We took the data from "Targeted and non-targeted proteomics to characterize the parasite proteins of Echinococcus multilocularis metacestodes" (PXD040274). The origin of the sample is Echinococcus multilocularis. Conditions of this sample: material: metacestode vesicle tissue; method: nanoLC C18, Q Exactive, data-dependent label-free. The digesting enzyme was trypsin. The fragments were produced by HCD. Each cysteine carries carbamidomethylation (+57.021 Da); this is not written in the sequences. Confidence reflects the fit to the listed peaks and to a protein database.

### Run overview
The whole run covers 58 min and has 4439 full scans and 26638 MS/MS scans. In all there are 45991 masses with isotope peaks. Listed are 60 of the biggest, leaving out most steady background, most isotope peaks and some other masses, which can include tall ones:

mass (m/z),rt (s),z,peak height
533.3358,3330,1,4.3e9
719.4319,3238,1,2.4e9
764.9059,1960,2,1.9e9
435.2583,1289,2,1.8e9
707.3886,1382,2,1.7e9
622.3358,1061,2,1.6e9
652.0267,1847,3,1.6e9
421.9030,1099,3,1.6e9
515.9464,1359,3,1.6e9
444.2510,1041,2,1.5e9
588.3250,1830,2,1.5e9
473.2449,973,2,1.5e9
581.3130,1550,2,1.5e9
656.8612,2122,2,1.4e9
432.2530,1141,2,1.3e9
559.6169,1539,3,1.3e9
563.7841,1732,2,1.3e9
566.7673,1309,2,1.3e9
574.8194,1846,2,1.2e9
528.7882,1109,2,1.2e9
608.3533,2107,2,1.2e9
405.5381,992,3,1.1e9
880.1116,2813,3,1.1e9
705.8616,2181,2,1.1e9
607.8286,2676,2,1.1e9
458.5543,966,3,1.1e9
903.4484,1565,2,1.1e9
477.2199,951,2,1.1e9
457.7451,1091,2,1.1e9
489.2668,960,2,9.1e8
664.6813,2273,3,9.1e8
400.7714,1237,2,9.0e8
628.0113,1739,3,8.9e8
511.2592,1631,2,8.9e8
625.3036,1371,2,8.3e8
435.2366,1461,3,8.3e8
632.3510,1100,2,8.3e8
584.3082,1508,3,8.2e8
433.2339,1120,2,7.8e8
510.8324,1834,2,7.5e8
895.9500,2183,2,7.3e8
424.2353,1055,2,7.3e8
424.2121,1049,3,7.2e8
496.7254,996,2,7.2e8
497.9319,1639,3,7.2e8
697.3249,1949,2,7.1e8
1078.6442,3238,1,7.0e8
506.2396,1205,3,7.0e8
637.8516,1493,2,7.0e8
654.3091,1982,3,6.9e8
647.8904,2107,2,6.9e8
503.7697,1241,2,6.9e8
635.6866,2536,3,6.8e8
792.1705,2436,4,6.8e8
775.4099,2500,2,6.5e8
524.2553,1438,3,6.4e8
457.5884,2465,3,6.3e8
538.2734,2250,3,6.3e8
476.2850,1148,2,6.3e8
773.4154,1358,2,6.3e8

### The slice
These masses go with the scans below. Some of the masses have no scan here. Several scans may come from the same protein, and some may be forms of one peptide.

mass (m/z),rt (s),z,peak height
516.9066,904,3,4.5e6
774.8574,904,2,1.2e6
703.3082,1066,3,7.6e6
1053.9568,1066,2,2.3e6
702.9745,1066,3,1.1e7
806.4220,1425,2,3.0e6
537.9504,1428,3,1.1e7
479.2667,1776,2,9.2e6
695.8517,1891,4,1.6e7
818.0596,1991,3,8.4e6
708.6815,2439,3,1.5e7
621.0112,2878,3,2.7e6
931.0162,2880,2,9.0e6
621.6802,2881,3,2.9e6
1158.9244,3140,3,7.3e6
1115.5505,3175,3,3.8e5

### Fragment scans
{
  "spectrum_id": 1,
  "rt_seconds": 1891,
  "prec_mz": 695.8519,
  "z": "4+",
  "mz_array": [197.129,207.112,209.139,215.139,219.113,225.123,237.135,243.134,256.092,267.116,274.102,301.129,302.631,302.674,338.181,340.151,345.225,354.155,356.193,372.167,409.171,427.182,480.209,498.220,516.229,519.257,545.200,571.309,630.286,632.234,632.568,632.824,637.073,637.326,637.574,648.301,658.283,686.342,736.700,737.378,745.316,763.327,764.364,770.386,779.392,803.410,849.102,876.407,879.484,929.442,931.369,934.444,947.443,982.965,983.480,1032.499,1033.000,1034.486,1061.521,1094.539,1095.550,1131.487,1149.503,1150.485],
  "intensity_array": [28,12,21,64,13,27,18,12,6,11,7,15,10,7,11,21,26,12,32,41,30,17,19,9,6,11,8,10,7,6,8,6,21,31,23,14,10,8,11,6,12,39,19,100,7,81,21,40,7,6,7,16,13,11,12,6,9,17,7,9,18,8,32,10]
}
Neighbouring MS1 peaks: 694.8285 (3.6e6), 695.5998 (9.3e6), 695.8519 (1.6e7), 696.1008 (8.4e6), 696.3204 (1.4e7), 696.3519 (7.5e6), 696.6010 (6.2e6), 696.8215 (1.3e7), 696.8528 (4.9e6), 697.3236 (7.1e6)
Peptide call: AYHVTAIRPGGEPCEWLRPEDAVR isolated at M+1
Estimated probability: 90%
Other contenders: none found
Source protein: Expressed conserved protein (EmuJ_000573000, A0A068Y567)
Ions assigned:
345.225  y3
686.342  y6
571.309  y9++
764.364  y12++
934.444  y16++
736.700  y19+++
770.386  y20+++
803.410  y21+++
849.102  y22+++
637.073  y22++++
372.167  b3
356.193  b10+++
1095.550  y19-H2O++
354.155  b3-H2O
207.112  a2
338.181  int. HVT
637.326  y22++++ isotope
637.574  y22++++ 2nd isotope

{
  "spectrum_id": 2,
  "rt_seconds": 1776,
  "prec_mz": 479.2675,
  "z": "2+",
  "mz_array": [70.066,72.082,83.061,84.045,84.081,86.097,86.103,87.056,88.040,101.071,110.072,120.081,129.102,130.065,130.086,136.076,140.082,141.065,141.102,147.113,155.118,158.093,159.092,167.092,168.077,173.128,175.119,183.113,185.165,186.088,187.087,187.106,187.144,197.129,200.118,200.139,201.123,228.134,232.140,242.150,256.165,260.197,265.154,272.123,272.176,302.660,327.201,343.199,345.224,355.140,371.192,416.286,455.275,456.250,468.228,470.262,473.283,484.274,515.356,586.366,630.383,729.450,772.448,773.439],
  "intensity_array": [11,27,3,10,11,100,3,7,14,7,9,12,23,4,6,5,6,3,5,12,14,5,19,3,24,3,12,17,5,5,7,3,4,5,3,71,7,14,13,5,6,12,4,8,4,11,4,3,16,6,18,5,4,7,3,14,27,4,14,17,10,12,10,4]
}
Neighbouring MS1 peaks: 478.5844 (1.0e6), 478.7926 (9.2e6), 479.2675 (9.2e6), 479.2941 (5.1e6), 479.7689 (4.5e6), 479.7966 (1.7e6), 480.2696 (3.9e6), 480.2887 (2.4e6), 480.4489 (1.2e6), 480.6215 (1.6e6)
Peptide call: QGWIQLGR
Estimated probability: 99%
Other contenders: none found
Source protein: Expressed conserved protein (EmuJ_000573000, A0A068Y567)
Ions assigned:
175.119  y1
232.140  y2
345.224  y3
473.283  y4
586.366  y5
772.448  y6
186.088  b2
455.275  y4-H2O
456.250  y4-NH3
168.077  b2-H2O
355.140  b3-NH3
468.228  b4-NH3
101.071  a1
158.093  a2
470.262  p-H2O++
84.045  Q-NH3 immonium
86.097  L/I immonium
159.092  W immonium
Probable co-eluting peptide: NLVDVGVIK (2+), giving y1 147.113, b2 228.134, y2 260.197, b3 327.201, y4 416.286, y5 515.356, y6 630.383, y7 729.450

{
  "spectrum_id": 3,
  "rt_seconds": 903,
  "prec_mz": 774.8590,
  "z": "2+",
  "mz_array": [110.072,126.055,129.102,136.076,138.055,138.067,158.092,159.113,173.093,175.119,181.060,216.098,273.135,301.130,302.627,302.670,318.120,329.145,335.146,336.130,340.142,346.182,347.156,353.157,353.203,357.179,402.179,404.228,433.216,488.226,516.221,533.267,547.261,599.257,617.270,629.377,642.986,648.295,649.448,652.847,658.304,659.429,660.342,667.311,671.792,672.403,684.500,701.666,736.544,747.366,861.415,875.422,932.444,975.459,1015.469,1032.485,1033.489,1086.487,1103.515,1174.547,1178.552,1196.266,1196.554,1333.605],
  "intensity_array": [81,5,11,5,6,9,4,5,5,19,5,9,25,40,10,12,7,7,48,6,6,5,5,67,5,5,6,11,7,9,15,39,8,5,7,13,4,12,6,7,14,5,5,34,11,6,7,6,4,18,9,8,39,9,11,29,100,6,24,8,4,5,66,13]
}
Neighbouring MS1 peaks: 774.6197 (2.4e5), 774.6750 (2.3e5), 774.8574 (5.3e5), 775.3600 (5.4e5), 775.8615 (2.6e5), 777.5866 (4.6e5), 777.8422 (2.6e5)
Peptide call: SQHYTGQVDEQTR
Estimated probability: 99%
Other contenders: none found
Source protein: Expressed conserved protein (EmuJ_000573000, A0A068Y567)
Ions assigned:
175.119  y1
404.228  y3
533.267  y4
648.295  y5
747.366  y6
875.422  y7
932.444  y8
1033.489  y9
1196.554  y10
1333.605  y11
667.311  y11++
216.098  b2
353.157  b3
516.221  b4
617.270  b5
158.092  y1-NH3
1178.552  y10-H2O
658.304  y11-H2O++
335.146  b3-H2O
336.130  b3-NH3
599.257  b5-H2O
488.226  a4
273.135  int. HY-CO
301.130  int. HY
402.179  int. HYT
110.072  H immonium
136.076  Y immonium

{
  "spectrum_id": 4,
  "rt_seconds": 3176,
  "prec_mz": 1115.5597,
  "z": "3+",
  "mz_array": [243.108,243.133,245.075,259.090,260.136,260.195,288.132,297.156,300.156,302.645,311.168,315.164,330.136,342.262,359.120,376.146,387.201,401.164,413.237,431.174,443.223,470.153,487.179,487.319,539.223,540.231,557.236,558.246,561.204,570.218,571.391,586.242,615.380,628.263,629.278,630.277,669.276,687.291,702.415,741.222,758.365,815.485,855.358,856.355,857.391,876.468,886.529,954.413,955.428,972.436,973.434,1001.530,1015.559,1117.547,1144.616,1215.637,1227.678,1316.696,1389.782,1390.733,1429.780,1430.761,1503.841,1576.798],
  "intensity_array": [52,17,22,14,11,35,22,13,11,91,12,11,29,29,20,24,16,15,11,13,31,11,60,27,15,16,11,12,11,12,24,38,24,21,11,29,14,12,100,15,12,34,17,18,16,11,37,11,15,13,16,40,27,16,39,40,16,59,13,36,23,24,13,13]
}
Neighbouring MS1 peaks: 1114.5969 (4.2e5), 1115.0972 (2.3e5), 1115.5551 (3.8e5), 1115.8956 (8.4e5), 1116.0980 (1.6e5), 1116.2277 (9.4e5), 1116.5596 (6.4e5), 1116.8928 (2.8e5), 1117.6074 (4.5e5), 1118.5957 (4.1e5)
Peptide call: DENQVTWVLNSLDNTWITAEEAISQNILK
Estimated probability: 99%
Other contenders: none found
Source protein: Expressed conserved protein (EmuJ_000573000, A0A068Y567)
Ions assigned:
260.195  y2
487.319  y4
615.380  y5
702.415  y6
815.485  y7
886.529  y8
1015.559  y9
1144.616  y10
1215.637  y11
1316.696  y12
1429.780  y13
245.075  b2
359.120  b3
487.179  b4
586.242  b5
687.291  b6
972.436  b8
470.153  b4-NH3
669.276  b6-H2O
855.358  b7-H2O
856.355  b7-NH3
954.413  b8-H2O
558.246  a5
243.108  int. NQ
259.090  int. EE
260.136  int. TW-CO
288.132  int. TW
297.156  int. LNS-H2O
315.164  int. LNS
330.136  int. SQN
387.201  int. VTW
401.164  int. AEEA
431.174  int. TAEE
443.223  int. NQVT

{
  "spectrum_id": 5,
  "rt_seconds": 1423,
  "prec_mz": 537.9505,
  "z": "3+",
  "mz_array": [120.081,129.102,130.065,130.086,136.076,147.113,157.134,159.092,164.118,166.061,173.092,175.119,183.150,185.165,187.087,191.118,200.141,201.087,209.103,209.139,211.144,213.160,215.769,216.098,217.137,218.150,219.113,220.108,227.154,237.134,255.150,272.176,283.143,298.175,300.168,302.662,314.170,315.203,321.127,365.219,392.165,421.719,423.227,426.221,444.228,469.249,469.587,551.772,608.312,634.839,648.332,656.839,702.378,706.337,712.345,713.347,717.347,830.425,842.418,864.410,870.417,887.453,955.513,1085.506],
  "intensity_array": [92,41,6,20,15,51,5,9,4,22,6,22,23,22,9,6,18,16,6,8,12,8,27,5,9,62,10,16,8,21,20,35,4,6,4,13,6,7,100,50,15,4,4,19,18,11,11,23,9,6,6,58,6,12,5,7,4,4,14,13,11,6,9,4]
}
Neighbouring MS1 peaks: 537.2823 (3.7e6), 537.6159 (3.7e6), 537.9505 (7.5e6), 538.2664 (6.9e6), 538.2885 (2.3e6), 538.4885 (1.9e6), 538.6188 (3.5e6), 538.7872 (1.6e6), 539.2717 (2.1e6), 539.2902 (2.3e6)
Peptide call: WIPLSQPSGSGGNRR
Estimated probability: 90%
Other contenders: none found
Source protein: Expressed conserved protein (EmuJ_000573000, A0A068Y567)
Ions assigned:
175.119  y1
887.453  y9
444.228  y9++
551.772  y11++
608.312  y12++
656.839  y13++
300.168  b2
870.417  y9-NH3
1085.506  y11-NH3
648.332  y13-NH3++
272.176  a2
159.092  W immonium

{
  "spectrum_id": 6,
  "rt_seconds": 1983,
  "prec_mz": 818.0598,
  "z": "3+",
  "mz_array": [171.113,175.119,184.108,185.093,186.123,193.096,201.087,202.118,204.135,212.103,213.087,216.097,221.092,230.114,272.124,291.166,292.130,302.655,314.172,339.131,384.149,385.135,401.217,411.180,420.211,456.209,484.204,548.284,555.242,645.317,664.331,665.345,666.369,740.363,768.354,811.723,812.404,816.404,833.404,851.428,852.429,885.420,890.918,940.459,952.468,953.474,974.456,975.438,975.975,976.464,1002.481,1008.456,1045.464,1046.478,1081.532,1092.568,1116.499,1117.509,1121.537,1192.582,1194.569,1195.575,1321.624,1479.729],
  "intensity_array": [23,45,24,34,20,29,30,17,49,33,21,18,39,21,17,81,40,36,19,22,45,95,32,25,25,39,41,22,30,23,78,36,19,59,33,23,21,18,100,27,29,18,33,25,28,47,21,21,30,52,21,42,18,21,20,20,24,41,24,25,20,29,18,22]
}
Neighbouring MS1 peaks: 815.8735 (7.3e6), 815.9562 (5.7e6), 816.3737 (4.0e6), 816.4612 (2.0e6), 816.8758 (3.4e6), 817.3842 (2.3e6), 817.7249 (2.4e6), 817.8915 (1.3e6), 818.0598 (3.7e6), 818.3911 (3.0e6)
Peptide call: QTGDVAVDWPSRPSYQPFESGK isolated at M+1
Estimated probability: 90%
Other contenders: none found
Source protein: Expressed conserved protein (EmuJ_000573000, A0A068Y567)
Ions assigned:
204.135  y2
291.166  y3
420.211  y4
664.331  y6
1479.729  y13
740.363  y13++
833.404  y14++
890.918  y15++
940.459  y16++
975.975  y17++
230.114  b2
186.123  y2-H2O
1121.537  y10-H2O
212.103  b2-H2O
213.087  b2-NH3
384.149  b4-H2O
385.135  b4-NH3
484.204  b5-NH3
555.242  b6-NH3
768.354  b8-H2O
885.420  b16-H2O++
202.118  a2
811.723  p-H2O+++
171.113  int. VA
185.093  int. PS
272.124  int. GDV
292.130  int. YQ

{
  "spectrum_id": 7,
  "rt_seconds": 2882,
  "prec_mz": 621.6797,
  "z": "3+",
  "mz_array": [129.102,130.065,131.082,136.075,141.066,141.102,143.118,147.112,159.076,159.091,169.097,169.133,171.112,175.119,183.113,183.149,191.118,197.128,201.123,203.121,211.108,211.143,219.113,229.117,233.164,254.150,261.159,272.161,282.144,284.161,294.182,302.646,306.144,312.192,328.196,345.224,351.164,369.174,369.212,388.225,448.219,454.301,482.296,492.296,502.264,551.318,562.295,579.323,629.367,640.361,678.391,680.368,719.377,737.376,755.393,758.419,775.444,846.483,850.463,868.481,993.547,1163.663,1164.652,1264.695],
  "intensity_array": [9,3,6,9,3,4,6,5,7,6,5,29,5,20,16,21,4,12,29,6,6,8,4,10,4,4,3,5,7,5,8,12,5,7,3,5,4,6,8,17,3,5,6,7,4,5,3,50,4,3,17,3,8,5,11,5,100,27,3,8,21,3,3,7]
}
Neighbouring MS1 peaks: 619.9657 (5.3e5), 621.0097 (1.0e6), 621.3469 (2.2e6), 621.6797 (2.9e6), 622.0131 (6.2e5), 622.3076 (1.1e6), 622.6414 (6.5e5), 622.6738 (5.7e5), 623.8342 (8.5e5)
Peptide call: EVASPITGLFAPVSFAVR isolated at M+2
Estimated probability: 99%
Other contenders: none found
Source protein: Expressed conserved protein (EmuJ_000573000, A0A068Y567)
Ions assigned:
175.119  y1
345.224  y3
492.296  y4
579.323  y5
678.391  y6
775.444  y7
388.225  y7++
846.483  y8
993.547  y9
1163.663  y11
1264.695  y12
229.117  b2
755.393  b8
868.481  b9
328.196  y3-NH3
562.295  y5-NH3
758.419  y7-NH3
211.108  b2-H2O
282.144  b3-H2O
369.174  b4-H2O
680.368  b7-H2O
737.376  b8-H2O
850.463  b9-H2O
201.123  a2
272.161  a3
131.082  int. AS-CO
141.066  int. AS-H2O
141.102  int. AP-CO
143.118  int. VA-CO
159.076  int. AS
169.097  int. AP
169.133  int. PV-CO
171.112  int. VA
183.149  int. PI-CO
191.118  int. FA-CO
197.128  int. PV
211.143  int. PI
219.113  int. FA
233.164  int. LF-CO
261.159  int. LF
284.161  int. PVS
294.182  int. PIT-H2O
306.144  int. SFA
312.192  int. PIT
369.212  int. ASPI
482.296  int. PITGL
502.264  int. PVSFA
629.367  int. PITGLF

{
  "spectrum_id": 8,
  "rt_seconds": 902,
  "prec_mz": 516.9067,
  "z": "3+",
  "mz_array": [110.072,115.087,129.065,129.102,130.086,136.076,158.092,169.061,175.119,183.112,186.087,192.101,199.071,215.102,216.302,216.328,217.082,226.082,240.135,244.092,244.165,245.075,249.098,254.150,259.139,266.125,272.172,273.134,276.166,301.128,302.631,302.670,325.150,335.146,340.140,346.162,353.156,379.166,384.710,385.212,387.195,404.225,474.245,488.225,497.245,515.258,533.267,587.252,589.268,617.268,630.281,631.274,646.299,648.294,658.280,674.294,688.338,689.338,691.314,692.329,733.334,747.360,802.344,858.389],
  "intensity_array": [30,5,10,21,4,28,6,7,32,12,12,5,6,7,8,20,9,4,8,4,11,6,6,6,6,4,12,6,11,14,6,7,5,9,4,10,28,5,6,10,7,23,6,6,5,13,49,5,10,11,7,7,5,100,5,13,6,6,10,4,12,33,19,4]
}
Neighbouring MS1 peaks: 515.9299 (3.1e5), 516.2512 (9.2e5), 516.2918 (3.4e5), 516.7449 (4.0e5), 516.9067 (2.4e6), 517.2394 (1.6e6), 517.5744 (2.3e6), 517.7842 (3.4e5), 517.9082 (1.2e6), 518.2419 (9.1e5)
The same neutral mass as scan 3, in a different charge state and at about the same time. Recurring here: scan 3's b3, b5, y1, y3, y4, y5 and y6.
Peptide call: SQHYTGQVDEQTR
Estimated probability: 99%
Other contenders: none found
Source protein: Expressed conserved protein (EmuJ_000573000, A0A068Y567)
Ions assigned:
175.119  y1
276.166  y2
404.225  y3
533.267  y4
648.294  y5
747.360  y6
353.156  b3
617.268  b5
674.294  b6
802.344  b7
158.092  y1-NH3
259.139  y2-NH3
387.195  y3-NH3
515.258  y4-H2O
630.281  y5-H2O
631.274  y5-NH3
858.389  y7-NH3
199.071  b2-NH3
335.146  b3-H2O
589.268  a5
186.087  int. GQ
215.102  int. VD
217.082  int. DE-CO
245.075  int. DE
266.125  int. QH
273.134  int. HY-CO
301.128  int. HY
110.072  H immonium
136.076  Y immonium

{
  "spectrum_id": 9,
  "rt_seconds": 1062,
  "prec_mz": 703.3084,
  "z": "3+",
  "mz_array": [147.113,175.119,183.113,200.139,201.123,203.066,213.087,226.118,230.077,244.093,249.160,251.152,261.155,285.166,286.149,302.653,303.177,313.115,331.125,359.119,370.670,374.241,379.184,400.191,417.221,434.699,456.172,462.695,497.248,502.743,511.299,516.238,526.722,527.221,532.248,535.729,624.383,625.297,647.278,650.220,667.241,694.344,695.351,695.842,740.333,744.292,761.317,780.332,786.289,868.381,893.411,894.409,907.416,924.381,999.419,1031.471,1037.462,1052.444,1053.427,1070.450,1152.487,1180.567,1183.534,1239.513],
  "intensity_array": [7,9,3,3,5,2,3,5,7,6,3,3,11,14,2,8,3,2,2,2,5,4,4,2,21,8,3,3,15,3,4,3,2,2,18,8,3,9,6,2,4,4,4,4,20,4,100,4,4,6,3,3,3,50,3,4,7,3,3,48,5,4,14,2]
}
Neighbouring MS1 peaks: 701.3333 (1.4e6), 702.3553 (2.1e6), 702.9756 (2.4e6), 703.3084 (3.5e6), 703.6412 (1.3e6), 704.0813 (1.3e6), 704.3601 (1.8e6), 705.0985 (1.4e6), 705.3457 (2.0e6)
Peptide call: AGRPDQDQSDLYGGDDNQR isolated at M+1
Estimated probability: 99%
Other contenders: none found
Source protein: Expressed conserved protein (EmuJ_000573000, A0A068Y567)
Ions assigned:
175.119  y1
303.177  y2
417.221  y3
532.248  y4
647.278  y5
761.317  y7
924.381  y8
462.695  y8++
1037.462  y9
1152.487  y10
1239.513  y11
285.166  b3
497.248  b5
740.333  b7
370.670  b7++
868.381  b8
434.699  b8++
1070.450  b10
535.729  b10++
1183.534  b11
286.149  y2-NH3
400.191  y3-NH3
744.292  y7-NH3
1052.444  b10-H2O
1053.427  b10-NH3
526.722  b10-H2O++
527.221  b10-NH3++
203.066  int. SD
213.087  int. PD
230.077  int. DN
244.093  int. DQ
313.115  int. DQS-H2O
331.125  int. DQS
359.119  int. DQD
456.172  int. PDQD

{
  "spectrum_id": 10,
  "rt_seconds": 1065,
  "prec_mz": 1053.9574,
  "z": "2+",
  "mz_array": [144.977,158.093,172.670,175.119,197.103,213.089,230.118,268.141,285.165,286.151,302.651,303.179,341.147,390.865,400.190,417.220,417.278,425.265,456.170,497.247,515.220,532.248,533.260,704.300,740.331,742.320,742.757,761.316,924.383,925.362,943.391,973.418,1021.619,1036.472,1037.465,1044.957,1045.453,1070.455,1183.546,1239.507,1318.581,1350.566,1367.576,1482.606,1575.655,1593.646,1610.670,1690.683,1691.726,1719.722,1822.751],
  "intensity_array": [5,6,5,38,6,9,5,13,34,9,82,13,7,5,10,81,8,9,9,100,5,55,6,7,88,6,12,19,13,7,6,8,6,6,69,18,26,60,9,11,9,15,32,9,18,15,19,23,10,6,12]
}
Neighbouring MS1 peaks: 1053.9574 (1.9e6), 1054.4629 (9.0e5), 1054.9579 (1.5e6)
Peptide call: AGRPDQDQSDLYGGDDNQR
Estimated probability: 99%
Other contenders: none found
Source protein: Expressed conserved protein (EmuJ_000573000, A0A068Y567)
Ions assigned:
175.119  y1
303.179  y2
417.220  y3
532.248  y4
704.300  y6
761.316  y7
924.383  y8
1037.465  y9
1239.507  y11
1367.576  y12
1482.606  y13
1610.670  y14
1822.751  y16
285.165  b3
497.247  b5
740.331  b7
1070.455  b10
1183.546  b11
1575.655  b15
1690.683  b16
158.093  y1-NH3
286.151  y2-NH3
400.190  y3-NH3
515.220  y4-NH3
1350.566  y12-NH3
1593.646  y14-NH3
268.141  b3-NH3
1044.957  p-H2O++
1045.453  p-NH3++
213.089  int. PD
341.147  int. PDQ
456.170  int. PDQD

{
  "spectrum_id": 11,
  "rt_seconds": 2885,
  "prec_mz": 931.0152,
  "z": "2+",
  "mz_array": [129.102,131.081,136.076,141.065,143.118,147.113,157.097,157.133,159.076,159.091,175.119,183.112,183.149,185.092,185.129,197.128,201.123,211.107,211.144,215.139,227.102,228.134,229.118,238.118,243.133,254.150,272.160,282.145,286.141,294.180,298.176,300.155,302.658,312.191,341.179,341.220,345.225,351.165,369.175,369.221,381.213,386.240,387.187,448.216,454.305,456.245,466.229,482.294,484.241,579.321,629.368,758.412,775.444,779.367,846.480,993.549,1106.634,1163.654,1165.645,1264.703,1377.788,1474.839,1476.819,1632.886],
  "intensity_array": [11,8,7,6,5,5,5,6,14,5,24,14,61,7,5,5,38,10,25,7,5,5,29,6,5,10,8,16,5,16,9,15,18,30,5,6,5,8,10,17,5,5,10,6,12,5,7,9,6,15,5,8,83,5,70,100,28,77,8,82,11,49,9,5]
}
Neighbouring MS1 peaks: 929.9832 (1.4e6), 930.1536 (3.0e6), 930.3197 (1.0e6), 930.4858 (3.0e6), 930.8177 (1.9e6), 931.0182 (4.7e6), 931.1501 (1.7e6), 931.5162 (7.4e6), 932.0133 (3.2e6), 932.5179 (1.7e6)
Peptide call: EVASPITGLFAPVSFAVR
Estimated probability: 99%
Other contenders: none found
Source protein: Expressed conserved protein (EmuJ_000573000, A0A068Y567)
Ions assigned:
175.119  y1
345.225  y3
579.321  y5
775.444  y7
846.480  y8
993.549  y9
1106.634  y10
1163.654  y11
1264.703  y12
1377.788  y13
1474.839  y14
229.118  b2
300.155  b3
387.187  b4
484.241  b5
758.412  y7-NH3
211.107  b2-H2O
282.145  b3-H2O
369.175  b4-H2O
466.229  b5-H2O
201.123  a2
272.160  a3
456.245  a5
131.081  int. AS-CO
141.065  int. AS-H2O
157.097  int. SP-CO
159.076  int. AS
183.149  int. PI-CO
185.092  int. SP
197.128  int. PV
211.144  int. PI
215.139  int. IT
294.180  int. PIT-H2O
298.176  int. SPI
312.191  int. PIT
482.294  int. PITGL
629.368  int. PITGLF

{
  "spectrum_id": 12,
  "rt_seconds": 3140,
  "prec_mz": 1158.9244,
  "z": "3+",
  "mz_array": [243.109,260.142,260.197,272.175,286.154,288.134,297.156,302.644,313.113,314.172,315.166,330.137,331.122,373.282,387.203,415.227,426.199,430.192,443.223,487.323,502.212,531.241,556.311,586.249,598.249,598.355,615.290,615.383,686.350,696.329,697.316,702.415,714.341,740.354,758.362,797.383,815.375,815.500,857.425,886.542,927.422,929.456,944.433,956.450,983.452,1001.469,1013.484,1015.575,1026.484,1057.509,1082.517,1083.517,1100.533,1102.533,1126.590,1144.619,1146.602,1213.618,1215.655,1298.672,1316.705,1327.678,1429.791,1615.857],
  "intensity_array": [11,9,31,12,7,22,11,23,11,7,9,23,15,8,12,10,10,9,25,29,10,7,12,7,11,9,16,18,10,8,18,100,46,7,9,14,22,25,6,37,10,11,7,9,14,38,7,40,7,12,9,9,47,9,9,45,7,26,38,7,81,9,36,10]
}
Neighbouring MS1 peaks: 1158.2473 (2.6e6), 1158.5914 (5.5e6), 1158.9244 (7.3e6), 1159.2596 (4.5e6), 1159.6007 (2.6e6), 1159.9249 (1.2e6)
Peptide call: KDENQVTWVLNSLDNTWITAEEAISQNILK isolated at M+2
Estimated probability: 90%
Other contenders: KDENQVTWVLNSLDN(deam)TWITAEEAISQNILK isolated at M+1 (10%)
Source protein: Expressed conserved protein (EmuJ_000573000, A0A068Y567)
Ions assigned for the leading candidate:
260.197  y2
373.282  y3
487.323  y4
615.383  y5
702.415  y6
815.500  y7
886.542  y8
1015.575  y9
1144.619  y10
1215.655  y11
1316.705  y12
1429.791  y13
1615.857  y14
714.341  b6
1001.469  b8
1100.533  b9
1213.618  b10
1327.678  b11
929.456  b16++
598.355  y5-NH3
598.249  b5-NH3
696.329  b6-H2O
697.316  b6-NH3
797.383  b7-H2O
983.452  b8-H2O
1082.517  b9-H2O
1083.517  b9-NH3
1013.484  b17-H2O++
686.350  a6
243.109  int. NQ
286.154  int. WV
288.134  int. TW
297.156  int. LNS-H2O
313.113  int. DNT-H2O
314.172  int. EAI
315.166  int. LNS
331.122  int. DNT
387.203  int. VTW
430.192  int. NSLD
443.223  int. NQVT

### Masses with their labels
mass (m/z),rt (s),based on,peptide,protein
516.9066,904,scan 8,SQHYTGQVDEQTR,Expressed conserved protein (A0A068Y567)
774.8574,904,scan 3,SQHYTGQVDEQTR,Expressed conserved protein (A0A068Y567)
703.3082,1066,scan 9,AGRPDQDQSDLYGGDDNQR isolated at M+1,Expressed conserved protein (A0A068Y567)
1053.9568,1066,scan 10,AGRPDQDQSDLYGGDDNQR,Expressed conserved protein (A0A068Y567)
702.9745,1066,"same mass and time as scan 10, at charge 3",AGRPDQDQSDLYGGDDNQR,Expressed conserved protein (A0A068Y567)
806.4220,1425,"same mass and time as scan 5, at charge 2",WIPLSQPSGSGGNRR,Expressed conserved protein (A0A068Y567)
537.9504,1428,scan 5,WIPLSQPSGSGGNRR,Expressed conserved protein (A0A068Y567)
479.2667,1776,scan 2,QGWIQLGR,Expressed conserved protein (A0A068Y567)
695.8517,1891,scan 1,AYHVTAIRPGGEPCEWLRPEDAVR isolated at M+1,Expressed conserved protein (A0A068Y567)
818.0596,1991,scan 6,QTGDVAVDWPSRPSYQPFESGK isolated at M+1,Expressed conserved protein (A0A068Y567)
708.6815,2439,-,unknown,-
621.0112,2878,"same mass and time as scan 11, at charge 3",EVASPITGLFAPVSFAVR,Expressed conserved protein (A0A068Y567)
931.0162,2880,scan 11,EVASPITGLFAPVSFAVR,Expressed conserved protein (A0A068Y567)
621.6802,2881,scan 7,EVASPITGLFAPVSFAVR isolated at M+2,Expressed conserved protein (A0A068Y567)
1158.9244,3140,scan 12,KDENQVTWVLNSLDNTWITAEEAISQNILK isolated at M+2,Expressed conserved protein (A0A068Y567)
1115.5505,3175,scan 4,DENQVTWVLNSLDNTWITAEEAISQNILK,Expressed conserved protein (A0A068Y567)

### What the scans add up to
- Scans 1, 2, 3, 4, 5, 6, 7, 8, 9, 10, 11 and 12: 9 peptides of Expressed conserved protein (EmuJ_000573000, A0A068Y567). These scans cover residues 2790-2815, 2895-2924, 2948-2971, 2978-2999, 3033-3047, 3060-3078 and 3216-3228 of its 3245 residues.